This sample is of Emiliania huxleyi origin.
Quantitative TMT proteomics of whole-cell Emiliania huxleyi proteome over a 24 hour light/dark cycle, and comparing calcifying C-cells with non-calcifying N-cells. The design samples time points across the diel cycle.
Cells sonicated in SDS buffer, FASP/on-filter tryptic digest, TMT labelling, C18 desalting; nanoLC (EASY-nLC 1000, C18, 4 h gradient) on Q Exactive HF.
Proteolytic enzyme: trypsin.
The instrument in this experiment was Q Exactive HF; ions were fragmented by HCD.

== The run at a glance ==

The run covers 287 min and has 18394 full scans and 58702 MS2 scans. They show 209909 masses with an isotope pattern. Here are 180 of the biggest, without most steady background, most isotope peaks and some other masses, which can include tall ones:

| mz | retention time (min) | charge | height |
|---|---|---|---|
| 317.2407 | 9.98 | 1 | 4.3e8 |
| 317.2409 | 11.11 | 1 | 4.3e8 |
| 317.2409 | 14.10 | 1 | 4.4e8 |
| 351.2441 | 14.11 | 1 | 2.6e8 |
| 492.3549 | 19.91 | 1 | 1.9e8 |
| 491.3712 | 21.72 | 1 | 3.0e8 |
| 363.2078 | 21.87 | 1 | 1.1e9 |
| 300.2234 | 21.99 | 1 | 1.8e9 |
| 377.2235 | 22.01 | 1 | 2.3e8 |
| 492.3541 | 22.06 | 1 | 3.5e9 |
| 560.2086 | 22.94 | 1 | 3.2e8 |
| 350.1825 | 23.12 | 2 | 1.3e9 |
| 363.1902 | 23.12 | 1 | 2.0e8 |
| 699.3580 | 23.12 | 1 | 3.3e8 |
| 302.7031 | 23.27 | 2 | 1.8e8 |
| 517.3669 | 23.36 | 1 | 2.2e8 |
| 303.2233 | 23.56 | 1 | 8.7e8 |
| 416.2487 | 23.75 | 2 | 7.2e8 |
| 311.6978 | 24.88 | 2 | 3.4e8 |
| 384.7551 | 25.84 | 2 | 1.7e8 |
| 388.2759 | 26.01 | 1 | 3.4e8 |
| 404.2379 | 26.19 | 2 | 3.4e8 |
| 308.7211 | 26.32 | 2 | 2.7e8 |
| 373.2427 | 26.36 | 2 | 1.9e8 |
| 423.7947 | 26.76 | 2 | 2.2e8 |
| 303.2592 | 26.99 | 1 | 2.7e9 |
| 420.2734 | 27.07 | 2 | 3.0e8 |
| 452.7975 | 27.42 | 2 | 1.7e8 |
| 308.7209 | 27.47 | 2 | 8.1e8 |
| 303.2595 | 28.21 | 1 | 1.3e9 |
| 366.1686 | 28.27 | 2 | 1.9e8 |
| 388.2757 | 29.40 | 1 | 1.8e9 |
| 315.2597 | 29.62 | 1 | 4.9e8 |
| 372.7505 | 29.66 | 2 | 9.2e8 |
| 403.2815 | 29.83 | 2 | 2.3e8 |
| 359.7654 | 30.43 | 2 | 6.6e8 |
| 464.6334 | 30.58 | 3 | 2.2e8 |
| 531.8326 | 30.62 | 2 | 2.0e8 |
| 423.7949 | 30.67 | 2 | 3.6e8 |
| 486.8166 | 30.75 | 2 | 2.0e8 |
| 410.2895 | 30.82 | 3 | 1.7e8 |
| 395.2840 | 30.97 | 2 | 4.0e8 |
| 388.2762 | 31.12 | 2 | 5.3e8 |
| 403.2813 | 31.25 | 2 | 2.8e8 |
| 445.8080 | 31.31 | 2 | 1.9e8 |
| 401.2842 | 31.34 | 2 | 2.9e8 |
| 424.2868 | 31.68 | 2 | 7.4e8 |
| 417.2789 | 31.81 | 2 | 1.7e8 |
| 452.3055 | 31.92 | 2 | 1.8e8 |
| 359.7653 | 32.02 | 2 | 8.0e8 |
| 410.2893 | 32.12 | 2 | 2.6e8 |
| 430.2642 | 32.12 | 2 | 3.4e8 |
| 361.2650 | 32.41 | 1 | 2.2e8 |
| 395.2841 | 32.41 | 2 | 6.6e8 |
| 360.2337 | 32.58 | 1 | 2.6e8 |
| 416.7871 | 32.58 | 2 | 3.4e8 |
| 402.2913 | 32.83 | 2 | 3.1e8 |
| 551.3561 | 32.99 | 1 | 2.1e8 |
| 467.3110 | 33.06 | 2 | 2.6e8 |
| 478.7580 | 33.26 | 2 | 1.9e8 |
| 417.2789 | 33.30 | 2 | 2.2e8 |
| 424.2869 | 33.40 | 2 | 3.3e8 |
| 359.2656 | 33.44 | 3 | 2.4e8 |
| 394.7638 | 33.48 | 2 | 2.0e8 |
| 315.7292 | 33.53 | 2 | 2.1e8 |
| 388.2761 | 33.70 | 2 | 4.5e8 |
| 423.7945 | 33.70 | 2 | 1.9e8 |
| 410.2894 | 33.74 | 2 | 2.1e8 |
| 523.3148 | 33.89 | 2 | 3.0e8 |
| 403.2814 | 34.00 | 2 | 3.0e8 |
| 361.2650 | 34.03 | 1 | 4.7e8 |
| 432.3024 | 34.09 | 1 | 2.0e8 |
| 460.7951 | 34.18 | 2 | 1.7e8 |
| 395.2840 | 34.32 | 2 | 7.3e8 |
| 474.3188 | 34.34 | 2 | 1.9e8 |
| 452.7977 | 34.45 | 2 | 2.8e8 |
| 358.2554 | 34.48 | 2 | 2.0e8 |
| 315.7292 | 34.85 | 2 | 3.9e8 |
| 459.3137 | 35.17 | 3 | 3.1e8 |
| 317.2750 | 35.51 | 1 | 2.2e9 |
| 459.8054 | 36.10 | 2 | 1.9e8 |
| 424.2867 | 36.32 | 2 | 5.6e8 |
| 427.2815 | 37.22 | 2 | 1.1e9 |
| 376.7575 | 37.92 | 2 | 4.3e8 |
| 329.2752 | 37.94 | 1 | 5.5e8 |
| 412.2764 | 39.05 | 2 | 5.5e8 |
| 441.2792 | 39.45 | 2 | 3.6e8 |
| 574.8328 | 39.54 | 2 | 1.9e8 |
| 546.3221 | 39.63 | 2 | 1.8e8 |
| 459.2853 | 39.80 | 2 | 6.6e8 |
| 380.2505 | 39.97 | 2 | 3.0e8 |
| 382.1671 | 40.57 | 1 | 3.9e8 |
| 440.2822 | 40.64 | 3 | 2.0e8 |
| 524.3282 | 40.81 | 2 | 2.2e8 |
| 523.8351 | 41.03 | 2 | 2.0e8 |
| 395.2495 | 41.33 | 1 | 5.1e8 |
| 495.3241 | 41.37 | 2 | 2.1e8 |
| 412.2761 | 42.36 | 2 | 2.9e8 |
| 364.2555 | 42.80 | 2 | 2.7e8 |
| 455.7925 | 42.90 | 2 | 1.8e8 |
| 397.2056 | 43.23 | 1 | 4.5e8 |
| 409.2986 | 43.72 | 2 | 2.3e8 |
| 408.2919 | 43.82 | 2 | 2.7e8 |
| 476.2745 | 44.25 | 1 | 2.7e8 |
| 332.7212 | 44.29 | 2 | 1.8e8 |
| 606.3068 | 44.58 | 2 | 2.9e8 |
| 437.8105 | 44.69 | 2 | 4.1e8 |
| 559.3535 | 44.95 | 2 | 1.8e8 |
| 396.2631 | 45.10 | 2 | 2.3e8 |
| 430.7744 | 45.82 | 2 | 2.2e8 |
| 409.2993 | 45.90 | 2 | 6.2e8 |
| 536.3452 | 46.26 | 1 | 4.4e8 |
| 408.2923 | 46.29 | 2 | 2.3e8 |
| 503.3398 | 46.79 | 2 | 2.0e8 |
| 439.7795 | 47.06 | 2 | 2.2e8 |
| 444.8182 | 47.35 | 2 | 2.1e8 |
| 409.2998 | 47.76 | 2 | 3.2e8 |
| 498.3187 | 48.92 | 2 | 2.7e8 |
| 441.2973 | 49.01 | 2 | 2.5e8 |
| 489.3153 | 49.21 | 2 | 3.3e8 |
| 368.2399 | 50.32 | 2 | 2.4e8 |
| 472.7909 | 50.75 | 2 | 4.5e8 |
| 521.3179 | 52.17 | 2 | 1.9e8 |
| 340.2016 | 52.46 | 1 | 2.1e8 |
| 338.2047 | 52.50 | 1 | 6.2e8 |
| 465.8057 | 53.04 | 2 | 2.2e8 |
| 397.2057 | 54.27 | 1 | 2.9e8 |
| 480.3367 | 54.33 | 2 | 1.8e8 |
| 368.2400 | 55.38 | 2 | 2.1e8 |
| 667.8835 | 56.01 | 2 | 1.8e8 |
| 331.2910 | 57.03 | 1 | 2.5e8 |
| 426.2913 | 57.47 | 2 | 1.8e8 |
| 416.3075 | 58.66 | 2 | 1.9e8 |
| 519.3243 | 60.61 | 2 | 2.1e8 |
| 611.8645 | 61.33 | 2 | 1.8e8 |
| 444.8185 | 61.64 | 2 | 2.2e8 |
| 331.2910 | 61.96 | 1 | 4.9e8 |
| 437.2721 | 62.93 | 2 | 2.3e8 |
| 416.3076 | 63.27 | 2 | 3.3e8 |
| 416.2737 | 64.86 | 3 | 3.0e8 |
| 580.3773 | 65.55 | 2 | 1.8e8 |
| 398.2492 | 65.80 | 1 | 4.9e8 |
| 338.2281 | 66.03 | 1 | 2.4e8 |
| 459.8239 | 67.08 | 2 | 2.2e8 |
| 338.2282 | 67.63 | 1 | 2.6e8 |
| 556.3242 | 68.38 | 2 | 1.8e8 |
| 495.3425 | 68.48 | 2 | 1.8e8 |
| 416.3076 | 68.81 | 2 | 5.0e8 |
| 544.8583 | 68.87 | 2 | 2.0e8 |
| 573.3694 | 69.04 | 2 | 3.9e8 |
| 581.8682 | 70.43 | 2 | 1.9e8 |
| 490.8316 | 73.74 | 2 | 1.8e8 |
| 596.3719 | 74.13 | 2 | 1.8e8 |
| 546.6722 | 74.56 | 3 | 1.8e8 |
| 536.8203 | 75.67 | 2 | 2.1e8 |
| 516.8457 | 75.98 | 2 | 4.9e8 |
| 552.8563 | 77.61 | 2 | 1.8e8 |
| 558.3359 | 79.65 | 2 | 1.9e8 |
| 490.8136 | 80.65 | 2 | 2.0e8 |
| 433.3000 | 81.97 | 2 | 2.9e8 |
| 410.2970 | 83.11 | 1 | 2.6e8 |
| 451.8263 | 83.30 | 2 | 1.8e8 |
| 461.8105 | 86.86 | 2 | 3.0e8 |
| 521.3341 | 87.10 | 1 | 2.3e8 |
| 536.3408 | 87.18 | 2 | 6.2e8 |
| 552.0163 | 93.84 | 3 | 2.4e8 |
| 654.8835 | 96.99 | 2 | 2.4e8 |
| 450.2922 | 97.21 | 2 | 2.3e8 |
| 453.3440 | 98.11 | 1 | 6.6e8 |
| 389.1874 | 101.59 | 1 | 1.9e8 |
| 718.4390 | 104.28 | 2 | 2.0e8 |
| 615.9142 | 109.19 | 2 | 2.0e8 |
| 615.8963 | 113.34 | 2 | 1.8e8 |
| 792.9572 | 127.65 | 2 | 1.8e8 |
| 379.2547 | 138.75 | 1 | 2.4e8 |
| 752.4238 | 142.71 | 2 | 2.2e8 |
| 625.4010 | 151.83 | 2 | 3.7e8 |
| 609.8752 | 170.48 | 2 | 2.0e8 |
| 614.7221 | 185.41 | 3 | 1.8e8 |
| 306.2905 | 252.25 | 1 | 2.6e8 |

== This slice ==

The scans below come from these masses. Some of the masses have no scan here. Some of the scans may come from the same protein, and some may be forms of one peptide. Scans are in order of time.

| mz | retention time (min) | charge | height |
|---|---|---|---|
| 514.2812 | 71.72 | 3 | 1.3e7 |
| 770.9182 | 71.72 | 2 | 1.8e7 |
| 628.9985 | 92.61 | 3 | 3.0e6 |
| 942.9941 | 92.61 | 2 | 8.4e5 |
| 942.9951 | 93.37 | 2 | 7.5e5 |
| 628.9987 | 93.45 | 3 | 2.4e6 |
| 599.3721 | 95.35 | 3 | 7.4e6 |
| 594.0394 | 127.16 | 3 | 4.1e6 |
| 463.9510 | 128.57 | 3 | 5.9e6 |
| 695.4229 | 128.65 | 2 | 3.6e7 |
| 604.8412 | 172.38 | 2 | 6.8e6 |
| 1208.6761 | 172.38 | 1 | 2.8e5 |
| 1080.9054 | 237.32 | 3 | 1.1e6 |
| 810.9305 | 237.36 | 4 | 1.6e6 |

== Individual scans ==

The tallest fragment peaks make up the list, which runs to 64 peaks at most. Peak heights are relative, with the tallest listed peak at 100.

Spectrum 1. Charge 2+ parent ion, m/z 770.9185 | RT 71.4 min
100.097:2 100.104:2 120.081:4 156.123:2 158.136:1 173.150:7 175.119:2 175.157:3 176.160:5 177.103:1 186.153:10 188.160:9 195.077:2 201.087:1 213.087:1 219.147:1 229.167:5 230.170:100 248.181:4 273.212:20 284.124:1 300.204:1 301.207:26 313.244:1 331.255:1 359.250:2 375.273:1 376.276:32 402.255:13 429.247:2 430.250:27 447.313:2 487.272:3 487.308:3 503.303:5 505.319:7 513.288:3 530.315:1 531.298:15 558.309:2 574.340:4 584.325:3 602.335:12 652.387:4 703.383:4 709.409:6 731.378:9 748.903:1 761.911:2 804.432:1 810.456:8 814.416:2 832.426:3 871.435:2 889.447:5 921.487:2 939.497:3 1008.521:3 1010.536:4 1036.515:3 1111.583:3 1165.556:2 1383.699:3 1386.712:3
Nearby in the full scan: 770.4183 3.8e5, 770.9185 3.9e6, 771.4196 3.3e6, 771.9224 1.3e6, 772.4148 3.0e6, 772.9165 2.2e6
Possible peptides:
- (tmt)-AETAETGFEK(tmt) 0.99
Protein: Acetohydroxy-acid reductoisomerase (EHUX00137_LOCUS45838, A0A7S3X672)
Ion assignments: 376.28 [y1] | 505.32 [y2] | 652.39 [y3] | 709.41 [y4] | 810.46 [y5] | 939.50 [y6] | 1010.54 [y7] | 1111.58 [y8] | 301.21 [b1] | 430.25 [b2] | 531.30 [b3] | 602.34 [b4] | 731.38 [b5] | 832.43 [b6] | 889.45 [b7] | 1036.52 [b8] | 1165.56 [b9] | 359.25 [y1-NH3] | 487.31 [y2-H2O] | 921.49 [y6-H2O] | 513.29 [b3-H2O] | 584.33 [b4-H2O] | 814.42 [b6-H2O] | 871.44 [b7-H2O] | 273.21 [a1] | 402.26 [a2] | 503.30 [a3] | 574.34 [a4] | 703.38 [a5] | 804.43 [a6] | 1008.52 [a8] | 761.91 [parent-H2O 2+] | 201.09 [internal AE] | 120.08 [imm(F)] | 230.17 [cleaved tag]

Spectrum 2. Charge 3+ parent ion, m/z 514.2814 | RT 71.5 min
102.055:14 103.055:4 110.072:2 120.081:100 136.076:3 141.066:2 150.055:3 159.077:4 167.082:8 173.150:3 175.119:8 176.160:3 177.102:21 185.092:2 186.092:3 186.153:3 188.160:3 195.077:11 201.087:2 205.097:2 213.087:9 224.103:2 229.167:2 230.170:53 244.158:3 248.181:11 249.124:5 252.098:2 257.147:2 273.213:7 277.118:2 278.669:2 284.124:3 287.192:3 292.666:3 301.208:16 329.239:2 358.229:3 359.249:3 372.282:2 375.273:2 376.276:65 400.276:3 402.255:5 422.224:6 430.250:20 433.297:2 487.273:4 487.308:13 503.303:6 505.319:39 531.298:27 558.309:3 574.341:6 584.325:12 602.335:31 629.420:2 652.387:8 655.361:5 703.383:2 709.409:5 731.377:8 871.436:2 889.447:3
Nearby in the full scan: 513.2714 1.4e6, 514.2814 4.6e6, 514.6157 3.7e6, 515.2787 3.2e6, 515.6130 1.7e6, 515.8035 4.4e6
Same neutral mass as scan 1, in a different charge state and at about the same time. The peaks in common include that scan's b3, b4, b5, b7, y1, y2, y3 and y4.
Possible peptides:
- (tmt)-AETAETGFEK(tmt) 0.99
Protein: Acetohydroxy-acid reductoisomerase (EHUX00137_LOCUS45838, A0A7S3X672)
Ion assignments: 376.28 [y1] | 505.32 [y2] | 652.39 [y3] | 709.41 [y4] | 301.21 [b1] | 430.25 [b2] | 531.30 [b3] | 602.34 [b4] | 731.38 [b5] | 889.45 [b7] | 359.25 [y1-NH3] | 487.31 [y2-H2O] | 244.16 [y2-H2O 2+] | 584.33 [b4-H2O] | 871.44 [b7-H2O] | 273.21 [a1] | 402.26 [a2] | 503.30 [a3] | 574.34 [a4] | 703.38 [a5] | 141.07 [internal TG-H2O] | 159.08 [internal TG] | 177.10 [internal GF-CO] | 201.09 [internal AE] | 205.10 [internal GF] | 249.12 [internal FE-CO] | 277.12 [internal FE] | 102.06 [imm(E)] | 120.08 [imm(F)] | 230.17 [cleaved tag]

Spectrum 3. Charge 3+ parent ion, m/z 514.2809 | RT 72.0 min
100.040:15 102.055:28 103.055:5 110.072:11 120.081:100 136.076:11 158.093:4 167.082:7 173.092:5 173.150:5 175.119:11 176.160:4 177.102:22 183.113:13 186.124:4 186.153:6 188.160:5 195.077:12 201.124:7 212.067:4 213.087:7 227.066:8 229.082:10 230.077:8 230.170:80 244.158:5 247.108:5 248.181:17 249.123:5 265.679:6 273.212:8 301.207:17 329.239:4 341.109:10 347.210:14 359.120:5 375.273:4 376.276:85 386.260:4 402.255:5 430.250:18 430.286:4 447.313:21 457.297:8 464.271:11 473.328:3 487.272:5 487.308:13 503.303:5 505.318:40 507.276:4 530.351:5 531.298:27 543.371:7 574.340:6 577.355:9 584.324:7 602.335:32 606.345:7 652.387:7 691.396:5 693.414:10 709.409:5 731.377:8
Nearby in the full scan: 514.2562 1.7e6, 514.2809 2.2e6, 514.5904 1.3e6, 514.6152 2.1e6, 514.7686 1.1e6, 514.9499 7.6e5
Same precursor as scan 2. Recurring here: that scan's b2, b3, b4, b5, y1, y2, y3 and y4.
Possible peptides:
- (tmt)-AETAETGFEK(tmt) 0.99
Protein: Acetohydroxy-acid reductoisomerase (EHUX00137_LOCUS45838, A0A7S3X672)
Ion assignments: 376.28 [y1] | 505.32 [y2] | 652.39 [y3] | 709.41 [y4] | 301.21 [b1] | 430.25 [b2] | 531.30 [b3] | 602.34 [b4] | 731.38 [b5] | 487.31 [y2-H2O] | 244.16 [y2-H2O 2+] | 691.40 [y4-H2O] | 584.32 [b4-H2O] | 273.21 [a1] | 402.26 [a2] | 503.30 [a3] | 574.34 [a4] | 173.09 [internal TA] | 102.06 [imm(E)] | 120.08 [imm(F)] | 230.17 [cleaved tag]

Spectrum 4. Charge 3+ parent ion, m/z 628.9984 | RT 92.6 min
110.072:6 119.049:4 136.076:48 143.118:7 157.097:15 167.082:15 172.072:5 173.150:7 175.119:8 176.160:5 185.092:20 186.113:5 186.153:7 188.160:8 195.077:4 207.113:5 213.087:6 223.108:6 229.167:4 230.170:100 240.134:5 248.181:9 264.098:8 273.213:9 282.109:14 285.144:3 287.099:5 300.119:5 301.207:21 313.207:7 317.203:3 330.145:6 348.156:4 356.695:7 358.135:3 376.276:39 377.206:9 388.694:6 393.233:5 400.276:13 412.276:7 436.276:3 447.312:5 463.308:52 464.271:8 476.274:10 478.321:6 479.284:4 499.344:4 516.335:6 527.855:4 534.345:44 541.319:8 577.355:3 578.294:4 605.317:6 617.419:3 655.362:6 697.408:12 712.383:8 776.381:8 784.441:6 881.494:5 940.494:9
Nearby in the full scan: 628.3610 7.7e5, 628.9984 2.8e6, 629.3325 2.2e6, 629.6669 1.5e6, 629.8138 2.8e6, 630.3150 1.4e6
Possible peptides:
- (tmt)-M(ox)VENGIDPSYASK(tmt) 0.99
Protein: Acetohydroxy-acid reductoisomerase (EHUX00137_LOCUS45838, A0A7S3X672)
Ion assignments: 376.28 [y1] | 463.31 [y2] | 534.35 [y3] | 697.41 [y4] | 784.44 [y5] | 881.49 [y6] | 377.21 [b1] | 476.27 [b2] | 605.32 [b3] | 776.38 [b5] | 516.34 [y3-H2O] | 412.28 [b2-CH4SO] | 541.32 [b3-CH4SO] | 655.36 [b4-CH4SO] | 712.38 [b5-CH4SO] | 940.49 [b7-CH4SO] | 282.11 [internal DPS-H2O] | 300.12 [internal DPS] | 330.15 [internal PSY-H2O] | 348.16 [internal PSY] | 136.08 [imm(Y)] | 230.17 [cleaved tag]

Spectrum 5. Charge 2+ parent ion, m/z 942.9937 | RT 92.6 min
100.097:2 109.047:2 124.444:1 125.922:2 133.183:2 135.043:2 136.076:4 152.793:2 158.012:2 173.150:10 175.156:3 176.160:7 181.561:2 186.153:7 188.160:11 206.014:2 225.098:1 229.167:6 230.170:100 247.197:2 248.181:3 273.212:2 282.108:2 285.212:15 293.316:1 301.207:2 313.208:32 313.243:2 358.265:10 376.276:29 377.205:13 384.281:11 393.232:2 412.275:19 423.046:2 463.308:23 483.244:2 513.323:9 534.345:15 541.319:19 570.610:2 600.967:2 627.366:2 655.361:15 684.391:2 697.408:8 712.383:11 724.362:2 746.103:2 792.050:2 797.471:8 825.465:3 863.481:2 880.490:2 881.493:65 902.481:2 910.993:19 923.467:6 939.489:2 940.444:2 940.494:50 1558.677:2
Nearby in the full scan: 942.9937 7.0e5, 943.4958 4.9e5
Same neutral mass as scan 4, at another charge and at about the same time. Recurring here: scan 4's b1, y1, y2, y3, y4 and y6.
Possible peptides:
- (tmt)-M(ox)VENGIDPSYASK(tmt) 0.99
Protein: Acetohydroxy-acid reductoisomerase (EHUX00137_LOCUS45838, A0A7S3X672)
Ion assignments: 376.28 [y1] | 463.31 [y2] | 534.35 [y3] | 697.41 [y4] | 881.49 [y6] | 377.21 [b1] | 358.27 [y1-H2O] | 863.48 [y6-H2O] | 412.28 [b2-CH4SO] | 541.32 [b3-CH4SO] | 655.36 [b4-CH4SO] | 712.38 [b5-CH4SO] | 825.47 [b6-CH4SO] | 940.49 [b7-CH4SO] | 910.99 [parent-CH4SO 2+] | 136.08 [imm(Y)] | 230.17 [cleaved tag]

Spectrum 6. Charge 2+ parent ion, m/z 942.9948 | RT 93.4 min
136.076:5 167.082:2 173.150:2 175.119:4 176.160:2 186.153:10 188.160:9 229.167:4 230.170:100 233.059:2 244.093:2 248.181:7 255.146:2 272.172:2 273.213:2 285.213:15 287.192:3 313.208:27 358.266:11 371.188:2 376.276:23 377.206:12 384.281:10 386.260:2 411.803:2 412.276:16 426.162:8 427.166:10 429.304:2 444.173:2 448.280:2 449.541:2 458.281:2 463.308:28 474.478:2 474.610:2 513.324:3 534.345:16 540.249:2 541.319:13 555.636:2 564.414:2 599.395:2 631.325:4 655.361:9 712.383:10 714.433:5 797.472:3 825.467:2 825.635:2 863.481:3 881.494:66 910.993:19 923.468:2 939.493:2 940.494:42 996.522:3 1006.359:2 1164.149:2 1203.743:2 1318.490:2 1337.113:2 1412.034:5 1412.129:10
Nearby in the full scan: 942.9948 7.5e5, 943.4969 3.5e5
The same neutral mass as scan 4, at another charge. The peaks in common include that scan's b1, y1, y2, y3 and y6.
Possible peptides:
- (tmt)-M(ox)VENGIDPSYASK(tmt) 0.99
Protein: Acetohydroxy-acid reductoisomerase (EHUX00137_LOCUS45838, A0A7S3X672)
Ion assignments: 376.28 [y1] | 463.31 [y2] | 534.35 [y3] | 881.49 [y6] | 996.52 [y7] | 377.21 [b1] | 358.27 [y1-H2O] | 863.48 [y6-H2O] | 412.28 [b2-CH4SO] | 541.32 [b3-CH4SO] | 655.36 [b4-CH4SO] | 712.38 [b5-CH4SO] | 825.47 [b6-CH4SO] | 940.49 [b7-CH4SO] | 448.28 [a2] | 910.99 [parent-CH4SO 2+] | 136.08 [imm(Y)] | 230.17 [cleaved tag]

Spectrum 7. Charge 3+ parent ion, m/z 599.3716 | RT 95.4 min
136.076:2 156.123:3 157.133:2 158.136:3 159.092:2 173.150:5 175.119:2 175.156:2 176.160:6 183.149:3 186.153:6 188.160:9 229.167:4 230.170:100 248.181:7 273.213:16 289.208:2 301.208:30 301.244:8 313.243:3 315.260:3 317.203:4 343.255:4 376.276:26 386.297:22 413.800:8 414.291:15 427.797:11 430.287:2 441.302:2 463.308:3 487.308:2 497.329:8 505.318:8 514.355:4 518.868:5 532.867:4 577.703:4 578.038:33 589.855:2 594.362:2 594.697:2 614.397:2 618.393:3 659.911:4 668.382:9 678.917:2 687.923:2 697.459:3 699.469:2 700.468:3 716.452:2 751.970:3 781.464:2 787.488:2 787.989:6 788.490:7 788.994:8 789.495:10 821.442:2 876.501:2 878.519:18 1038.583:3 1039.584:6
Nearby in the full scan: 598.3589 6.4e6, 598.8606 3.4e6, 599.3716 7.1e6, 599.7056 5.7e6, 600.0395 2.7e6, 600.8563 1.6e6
Possible peptides:
- (tmt)-AIM(ox)K(tmt)PLYEK(tmt) 0.99
Protein: Acetohydroxy-acid reductoisomerase (EHUX00137_LOCUS45838, A0A7S3X672)
Ion assignments: 376.28 [y1] | 505.32 [y2] | 668.38 [y3] | 781.46 [y4] | 878.52 [y5] | 618.39 [y6 2+] | 301.21 [b1] | 414.29 [b2] | 487.31 [y2-H2O] | 497.33 [b3-CH4SO] | 273.21 [a1] | 386.30 [a2] | 578.04 [parent-CH4SO 3+] | 136.08 [imm(Y)] | 230.17 [cleaved tag]

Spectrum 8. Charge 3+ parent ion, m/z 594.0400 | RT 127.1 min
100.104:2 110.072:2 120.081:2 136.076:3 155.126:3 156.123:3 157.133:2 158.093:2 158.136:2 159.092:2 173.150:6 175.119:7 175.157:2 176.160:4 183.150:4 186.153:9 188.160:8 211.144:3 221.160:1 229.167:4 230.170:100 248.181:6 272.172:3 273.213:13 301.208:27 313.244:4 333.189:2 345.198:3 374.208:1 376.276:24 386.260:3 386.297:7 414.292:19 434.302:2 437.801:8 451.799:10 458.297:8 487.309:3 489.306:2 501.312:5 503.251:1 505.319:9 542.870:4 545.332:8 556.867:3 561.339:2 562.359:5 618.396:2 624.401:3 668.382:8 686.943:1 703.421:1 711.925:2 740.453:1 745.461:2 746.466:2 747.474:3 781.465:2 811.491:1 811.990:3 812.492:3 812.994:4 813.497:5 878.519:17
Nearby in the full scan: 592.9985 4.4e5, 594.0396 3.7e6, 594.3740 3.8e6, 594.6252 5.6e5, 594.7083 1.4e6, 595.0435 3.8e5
Compared with scan 7, the neutral mass is about 15.99 Da lighter. Shared peaks include scan 7's b1, b2, y1, y2, y3, y4, y5 and y6 2+.
Possible peptides:
- (tmt)-AIMK(tmt)PLYEK(tmt) 0.99
Protein: Acetohydroxy-acid reductoisomerase (EHUX00137_LOCUS45838, A0A7S3X672)
Ion assignments: 376.28 [y1] | 505.32 [y2] | 668.38 [y3] | 781.47 [y4] | 878.52 [y5] | 618.40 [y6 2+] | 740.45 [y8 2+] | 301.21 [b1] | 414.29 [b2] | 545.33 [b3] | 451.80 [b4 2+] | 556.87 [b6 2+] | 487.31 [y2-H2O] | 273.21 [a1] | 386.30 [a2] | 374.21 [internal PLY] | 503.25 [internal PLYE] | 136.08 [imm(Y)] | 230.17 [cleaved tag]

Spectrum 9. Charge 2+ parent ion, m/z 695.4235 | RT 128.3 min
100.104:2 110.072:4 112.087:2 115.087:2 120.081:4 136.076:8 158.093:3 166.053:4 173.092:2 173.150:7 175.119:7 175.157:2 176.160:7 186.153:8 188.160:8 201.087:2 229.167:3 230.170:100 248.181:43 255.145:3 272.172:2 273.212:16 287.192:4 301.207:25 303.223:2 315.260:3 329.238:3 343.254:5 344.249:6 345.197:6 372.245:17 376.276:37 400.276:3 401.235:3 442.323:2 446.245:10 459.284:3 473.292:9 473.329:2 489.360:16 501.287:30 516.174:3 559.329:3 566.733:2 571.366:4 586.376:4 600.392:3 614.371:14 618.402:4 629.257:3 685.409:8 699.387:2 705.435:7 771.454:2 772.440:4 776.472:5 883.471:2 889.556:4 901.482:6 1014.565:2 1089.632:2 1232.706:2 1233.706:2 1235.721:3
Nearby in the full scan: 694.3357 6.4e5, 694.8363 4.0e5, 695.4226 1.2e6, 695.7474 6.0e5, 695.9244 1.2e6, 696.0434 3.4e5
Possible peptides:
- (tmt)-AAELASELK(tmt) 0.99
Protein: Acetohydroxy-acid reductoisomerase (EHUX00137_LOCUS45838, A0A7S3X672)
Ion assignments: 376.28 [y1] | 489.36 [y2] | 618.40 [y3] | 705.44 [y4] | 776.47 [y5] | 889.56 [y6] | 1089.63 [y8] | 301.21 [b1] | 372.25 [b2] | 501.29 [b3] | 614.37 [b4] | 685.41 [b5] | 772.44 [b6] | 901.48 [b7] | 1014.57 [b8] | 600.39 [y3-H2O] | 883.47 [b7-H2O] | 273.21 [a1] | 344.25 [a2] | 473.29 [a3] | 586.38 [a4] | 173.09 [internal AE-CO] | 201.09 [internal AE] | 230.17 [cleaved tag]

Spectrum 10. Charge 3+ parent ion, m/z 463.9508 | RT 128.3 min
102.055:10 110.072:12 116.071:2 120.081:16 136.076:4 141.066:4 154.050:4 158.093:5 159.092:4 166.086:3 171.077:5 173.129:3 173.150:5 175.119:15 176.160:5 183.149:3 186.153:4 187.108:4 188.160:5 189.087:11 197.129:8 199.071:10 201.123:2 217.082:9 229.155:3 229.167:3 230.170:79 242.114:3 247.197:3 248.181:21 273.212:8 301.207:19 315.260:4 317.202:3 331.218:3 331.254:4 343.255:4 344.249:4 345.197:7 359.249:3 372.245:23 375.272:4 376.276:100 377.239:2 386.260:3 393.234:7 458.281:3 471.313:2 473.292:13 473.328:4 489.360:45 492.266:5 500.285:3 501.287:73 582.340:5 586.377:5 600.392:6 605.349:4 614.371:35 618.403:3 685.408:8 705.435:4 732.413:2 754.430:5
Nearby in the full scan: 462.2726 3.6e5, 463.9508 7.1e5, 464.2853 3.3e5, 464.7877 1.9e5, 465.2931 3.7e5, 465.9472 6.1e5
Same neutral mass as scan 9, in a different charge state and at about the same time. The peaks in common include that scan's b2, b3, b4, b5, y1, y2, y3 and y4.
Possible peptides:
- (tmt)-AAELASELK(tmt) 0.99
Protein: Acetohydroxy-acid reductoisomerase (EHUX00137_LOCUS45838, A0A7S3X672)
Ion assignments: 376.28 [y1] | 489.36 [y2] | 618.40 [y3] | 705.44 [y4] | 301.21 [b1] | 372.25 [b2] | 501.29 [b3] | 614.37 [b4] | 685.41 [b5] | 359.25 [y1-NH3] | 600.39 [y3-H2O] | 754.43 [b6-H2O] | 273.21 [a1] | 344.25 [a2] | 473.29 [a3] | 586.38 [a4] | 189.09 [internal SE-CO] | 199.07 [internal SE-H2O] | 217.08 [internal SE] | 102.06 [imm(E)] | 230.17 [cleaved tag]

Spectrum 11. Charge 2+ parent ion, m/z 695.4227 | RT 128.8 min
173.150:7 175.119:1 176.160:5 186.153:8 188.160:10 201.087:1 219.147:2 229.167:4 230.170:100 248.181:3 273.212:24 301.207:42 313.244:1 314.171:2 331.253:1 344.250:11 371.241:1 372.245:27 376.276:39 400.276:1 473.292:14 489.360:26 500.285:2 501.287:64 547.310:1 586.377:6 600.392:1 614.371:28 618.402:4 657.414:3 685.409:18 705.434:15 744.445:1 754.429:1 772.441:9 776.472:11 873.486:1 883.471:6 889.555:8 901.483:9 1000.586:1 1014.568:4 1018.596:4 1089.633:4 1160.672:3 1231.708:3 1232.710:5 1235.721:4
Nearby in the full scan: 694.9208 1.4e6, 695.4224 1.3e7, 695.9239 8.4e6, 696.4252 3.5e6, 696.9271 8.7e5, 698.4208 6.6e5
Same neutral mass as scan 10, in a different charge state and at about the same time. Shared peaks include scan 10's b2, b3, b4, b5, y1, y2, y3 and y4.
Possible peptides:
- (tmt)-AAELASELK(tmt) 0.99
Protein: Acetohydroxy-acid reductoisomerase (EHUX00137_LOCUS45838, A0A7S3X672)
Ion assignments: 376.28 [y1] | 489.36 [y2] | 618.40 [y3] | 705.43 [y4] | 776.47 [y5] | 889.56 [y6] | 1018.60 [y7] | 1089.63 [y8] | 301.21 [b1] | 372.25 [b2] | 501.29 [b3] | 614.37 [b4] | 685.41 [b5] | 772.44 [b6] | 901.48 [b7] | 1014.57 [b8] | 600.39 [y3-H2O] | 1000.59 [y7-H2O] | 754.43 [b6-H2O] | 883.47 [b7-H2O] | 273.21 [a1] | 344.25 [a2] | 473.29 [a3] | 586.38 [a4] | 657.41 [a5] | 744.45 [a6] | 873.49 [a7] | 201.09 [internal AE] | 314.17 [internal AEL] | 230.17 [cleaved tag]

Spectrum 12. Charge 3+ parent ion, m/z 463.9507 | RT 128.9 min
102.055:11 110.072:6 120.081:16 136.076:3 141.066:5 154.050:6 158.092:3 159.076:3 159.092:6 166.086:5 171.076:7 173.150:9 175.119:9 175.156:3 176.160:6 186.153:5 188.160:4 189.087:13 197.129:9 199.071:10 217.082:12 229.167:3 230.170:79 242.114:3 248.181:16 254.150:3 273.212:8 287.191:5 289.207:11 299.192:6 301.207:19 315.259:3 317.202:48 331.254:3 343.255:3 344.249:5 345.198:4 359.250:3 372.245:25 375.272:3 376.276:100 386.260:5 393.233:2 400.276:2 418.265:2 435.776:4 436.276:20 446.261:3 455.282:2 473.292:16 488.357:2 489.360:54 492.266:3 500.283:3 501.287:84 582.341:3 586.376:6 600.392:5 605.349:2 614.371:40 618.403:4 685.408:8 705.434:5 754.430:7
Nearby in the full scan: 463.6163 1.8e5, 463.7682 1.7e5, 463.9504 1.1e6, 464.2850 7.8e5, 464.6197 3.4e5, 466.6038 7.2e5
Same precursor as scan 10. Recurring here: scan 10's b2, b3, b4, b5, y1, y2, y3 and y4.
Possible peptides:
- (tmt)-AAELASELK(tmt) 0.99
Protein: Acetohydroxy-acid reductoisomerase (EHUX00137_LOCUS45838, A0A7S3X672)
Ion assignments: 376.28 [y1] | 489.36 [y2] | 618.40 [y3] | 705.43 [y4] | 301.21 [b1] | 372.25 [b2] | 501.29 [b3] | 614.37 [b4] | 685.41 [b5] | 359.25 [y1-NH3] | 600.39 [y3-H2O] | 436.28 [y6-H2O 2+] | 754.43 [b6-H2O] | 273.21 [a1] | 344.25 [a2] | 473.29 [a3] | 586.38 [a4] | 141.07 [internal AS-H2O] | 159.08 [internal AS] | 189.09 [internal SE-CO] | 199.07 [internal SE-H2O] | 217.08 [internal SE] | 102.06 [imm(E)] | 230.17 [cleaved tag]

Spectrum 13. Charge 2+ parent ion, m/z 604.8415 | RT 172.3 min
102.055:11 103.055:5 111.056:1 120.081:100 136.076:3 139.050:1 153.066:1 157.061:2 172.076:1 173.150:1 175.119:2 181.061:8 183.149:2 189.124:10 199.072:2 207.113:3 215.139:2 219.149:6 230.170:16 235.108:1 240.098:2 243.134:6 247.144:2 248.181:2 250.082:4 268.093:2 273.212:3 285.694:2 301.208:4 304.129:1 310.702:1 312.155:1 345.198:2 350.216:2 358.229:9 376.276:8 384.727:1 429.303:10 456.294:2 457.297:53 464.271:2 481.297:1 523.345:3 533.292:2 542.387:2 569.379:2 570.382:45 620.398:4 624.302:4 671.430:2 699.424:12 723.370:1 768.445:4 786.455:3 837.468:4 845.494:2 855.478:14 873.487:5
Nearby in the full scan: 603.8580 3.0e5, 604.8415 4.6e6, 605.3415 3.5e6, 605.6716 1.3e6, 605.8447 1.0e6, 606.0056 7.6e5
Possible peptides:
- (tmt)-AGVLESSFVA 0.99
Protein: Acetohydroxy-acid reductoisomerase (EHUX00137_LOCUS45838, A0A7S3X672)
Ion assignments: 189.12 [y2] | 301.21 [b1] | 358.23 [b2] | 457.30 [b3] | 570.38 [b4] | 699.42 [b5] | 786.46 [b6] | 873.49 [b7] | 768.45 [b6-H2O] | 855.48 [b7-H2O] | 273.21 [a1] | 429.30 [a3] | 542.39 [a4] | 671.43 [a5] | 845.49 [a7] | 207.11 [internal SF-CO] | 215.14 [internal LE-CO] | 219.15 [internal FV-CO] | 235.11 [internal SF] | 243.13 [internal LE] | 247.14 [internal FV] | 102.06 [imm(E)] | 120.08 [imm(F)] | 230.17 [cleaved tag]

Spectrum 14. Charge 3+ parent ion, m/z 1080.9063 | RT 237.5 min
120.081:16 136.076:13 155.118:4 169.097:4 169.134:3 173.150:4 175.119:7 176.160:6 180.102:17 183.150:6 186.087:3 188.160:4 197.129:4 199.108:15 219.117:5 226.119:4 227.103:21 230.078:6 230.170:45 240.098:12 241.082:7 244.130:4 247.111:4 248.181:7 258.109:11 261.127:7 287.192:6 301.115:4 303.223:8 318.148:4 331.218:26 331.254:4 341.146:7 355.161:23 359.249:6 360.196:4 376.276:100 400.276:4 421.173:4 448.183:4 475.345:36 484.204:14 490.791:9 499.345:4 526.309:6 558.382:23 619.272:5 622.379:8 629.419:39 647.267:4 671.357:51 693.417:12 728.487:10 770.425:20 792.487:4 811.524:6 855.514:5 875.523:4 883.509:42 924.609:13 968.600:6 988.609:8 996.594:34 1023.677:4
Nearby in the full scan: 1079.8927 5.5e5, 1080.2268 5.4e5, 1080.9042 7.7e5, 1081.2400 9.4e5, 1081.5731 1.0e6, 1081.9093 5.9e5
Possible peptides:
- (tmt)-TPAGDVLIPEQEYFDNAVLM(ox)VAM(ox)VK(tmt) 0.90
Protein: Acetohydroxy-acid reductoisomerase (EHUX00137_LOCUS45838, A0A7S3X672)
Ion assignments: 376.28 [y1] | 475.35 [y2] | 622.38 [y3] | 693.42 [y4] | 792.49 [y5] | 331.22 [b1] | 671.36 [b5] | 770.43 [b6] | 883.51 [b7] | 996.59 [b8] | 359.25 [y1-NH3] | 558.38 [y3-CH4SO] | 629.42 [y4-CH4SO] | 728.49 [y5-CH4SO] | 875.52 [y6-CH4SO] | 988.61 [y7-CH4SO] | 303.22 [a1] | 400.28 [a2] | 855.51 [a7] | 968.60 [a8] | 169.10 [internal PA] | 186.09 [internal NA] | 199.11 [internal PE-CO] | 219.12 [internal M(ox)V-CO] | 226.12 [internal PAG] | 227.10 [internal PE] | 230.08 [internal DN] | 240.10 [internal EQ-H2O] | 247.11 [internal M(ox)V] | 258.11 [internal EQ] | 261.13 [internal LM(ox)] | 301.12 [internal DNA] | 318.15 [internal M(ox)VA] | 341.15 [internal PAGD] | 355.16 [internal PEQ] | 360.20 [internal VLM(ox)] | 421.17 [internal QEY] | 448.18 [internal FDNA] | 484.20 [internal PEQE] | 647.27 [internal PEQEY] | 120.08 [imm(F)] | 136.08 [imm(Y)] | 230.17 [cleaved tag]

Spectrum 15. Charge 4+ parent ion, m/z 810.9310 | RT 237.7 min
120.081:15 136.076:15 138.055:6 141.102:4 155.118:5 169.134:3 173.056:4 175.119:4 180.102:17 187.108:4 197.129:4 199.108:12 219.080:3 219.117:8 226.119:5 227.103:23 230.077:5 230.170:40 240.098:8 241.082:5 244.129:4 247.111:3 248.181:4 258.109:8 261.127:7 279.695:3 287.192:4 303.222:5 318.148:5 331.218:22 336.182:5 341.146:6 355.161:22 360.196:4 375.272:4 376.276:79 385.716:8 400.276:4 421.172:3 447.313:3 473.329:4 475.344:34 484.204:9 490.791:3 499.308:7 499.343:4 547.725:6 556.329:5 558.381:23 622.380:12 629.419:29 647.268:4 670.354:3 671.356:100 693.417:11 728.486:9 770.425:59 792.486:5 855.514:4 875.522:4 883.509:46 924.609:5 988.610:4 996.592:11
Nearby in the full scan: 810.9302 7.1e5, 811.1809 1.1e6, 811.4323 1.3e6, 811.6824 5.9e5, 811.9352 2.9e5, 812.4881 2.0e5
The same neutral mass as scan 14, in a different charge state and at about the same time. Recurring here: scan 14's b6, b7, b8, y1, y2, y3, y4 and y5.
Possible peptides:
- (tmt)-TPAGDVLIPEQEYFDNAVLM(ox)VAM(ox)VK(tmt) 0.99
Protein: Acetohydroxy-acid reductoisomerase (EHUX00137_LOCUS45838, A0A7S3X672)
Ion assignments: 376.28 [y1] | 475.34 [y2] | 622.38 [y3] | 693.42 [y4] | 792.49 [y5] | 331.22 [b1] | 499.31 [b3] | 556.33 [b4] | 671.36 [b5] | 770.43 [b6] | 883.51 [b7] | 996.59 [b8] | 558.38 [y3-CH4SO] | 629.42 [y4-CH4SO] | 728.49 [y5-CH4SO] | 875.52 [y6-CH4SO] | 988.61 [y7-CH4SO] | 303.22 [a1] | 400.28 [a2] | 855.51 [a7] | 173.06 [internal GD] | 199.11 [internal PE-CO] | 219.08 [internal AM(ox)] | 219.12 [internal M(ox)V-CO] | 226.12 [internal PAG] | 227.10 [internal PE] | 230.08 [internal DN] | 240.10 [internal EQ-H2O] | 247.11 [internal M(ox)V] | 258.11 [internal EQ] | 261.13 [internal LM(ox)] | 318.15 [internal M(ox)VA] | 341.15 [internal PAGD] | 355.16 [internal PEQ] | 360.20 [internal VLM(ox)] | 421.17 [internal QEY] | 484.20 [internal PEQE] | 647.27 [internal PEQEY] | 120.08 [imm(F)] | 136.08 [imm(Y)] | 230.17 [cleaved tag]

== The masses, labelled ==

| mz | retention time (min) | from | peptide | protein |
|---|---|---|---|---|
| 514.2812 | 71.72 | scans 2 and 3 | (tmt)-AETAETGFEK(tmt) | Acetohydroxy-acid reductoisomerase (A0A7S3X672) |
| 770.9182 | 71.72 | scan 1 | (tmt)-AETAETGFEK(tmt) | Acetohydroxy-acid reductoisomerase (A0A7S3X672) |
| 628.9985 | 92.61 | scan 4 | (tmt)-M(ox)VENGIDPSYASK(tmt) | Acetohydroxy-acid reductoisomerase (A0A7S3X672) |
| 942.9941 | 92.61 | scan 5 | (tmt)-M(ox)VENGIDPSYASK(tmt) | Acetohydroxy-acid reductoisomerase (A0A7S3X672) |
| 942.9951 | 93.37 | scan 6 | (tmt)-M(ox)VENGIDPSYASK(tmt) | Acetohydroxy-acid reductoisomerase (A0A7S3X672) |
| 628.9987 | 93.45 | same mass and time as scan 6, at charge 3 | (tmt)-M(ox)VENGIDPSYASK(tmt) | Acetohydroxy-acid reductoisomerase (A0A7S3X672) |
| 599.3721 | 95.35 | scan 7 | (tmt)-AIM(ox)K(tmt)PLYEK(tmt) | Acetohydroxy-acid reductoisomerase (A0A7S3X672) |
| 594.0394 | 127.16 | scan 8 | (tmt)-AIMK(tmt)PLYEK(tmt) | Acetohydroxy-acid reductoisomerase (A0A7S3X672) |
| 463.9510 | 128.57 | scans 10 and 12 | (tmt)-AAELASELK(tmt) | Acetohydroxy-acid reductoisomerase (A0A7S3X672) |
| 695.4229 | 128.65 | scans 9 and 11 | (tmt)-AAELASELK(tmt) | Acetohydroxy-acid reductoisomerase (A0A7S3X672) |
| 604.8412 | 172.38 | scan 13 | (tmt)-AGVLESSFVA | Acetohydroxy-acid reductoisomerase (A0A7S3X672) |
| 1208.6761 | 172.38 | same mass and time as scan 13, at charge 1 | (tmt)-AGVLESSFVA | Acetohydroxy-acid reductoisomerase (A0A7S3X672) |
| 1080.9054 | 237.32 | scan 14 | (tmt)-TPAGDVLIPEQEYFDNAVLM(ox)VAM(ox)VK(tmt) | Acetohydroxy-acid reductoisomerase (A0A7S3X672) |
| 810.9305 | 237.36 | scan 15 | (tmt)-TPAGDVLIPEQEYFDNAVLM(ox)VAM(ox)VK(tmt) | Acetohydroxy-acid reductoisomerase (A0A7S3X672) |

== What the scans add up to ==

- Scans 1, 2, 3, 4, 5, 6, 7, 8, 9, 10, 11, 12, 13, 14 and 15: 6 peptides of Acetohydroxy-acid reductoisomerase (EHUX00137_LOCUS45838, A0A7S3X672). These scans cover residues 224-233, 261-273, 306-323 and 353-387 of its 524 residues.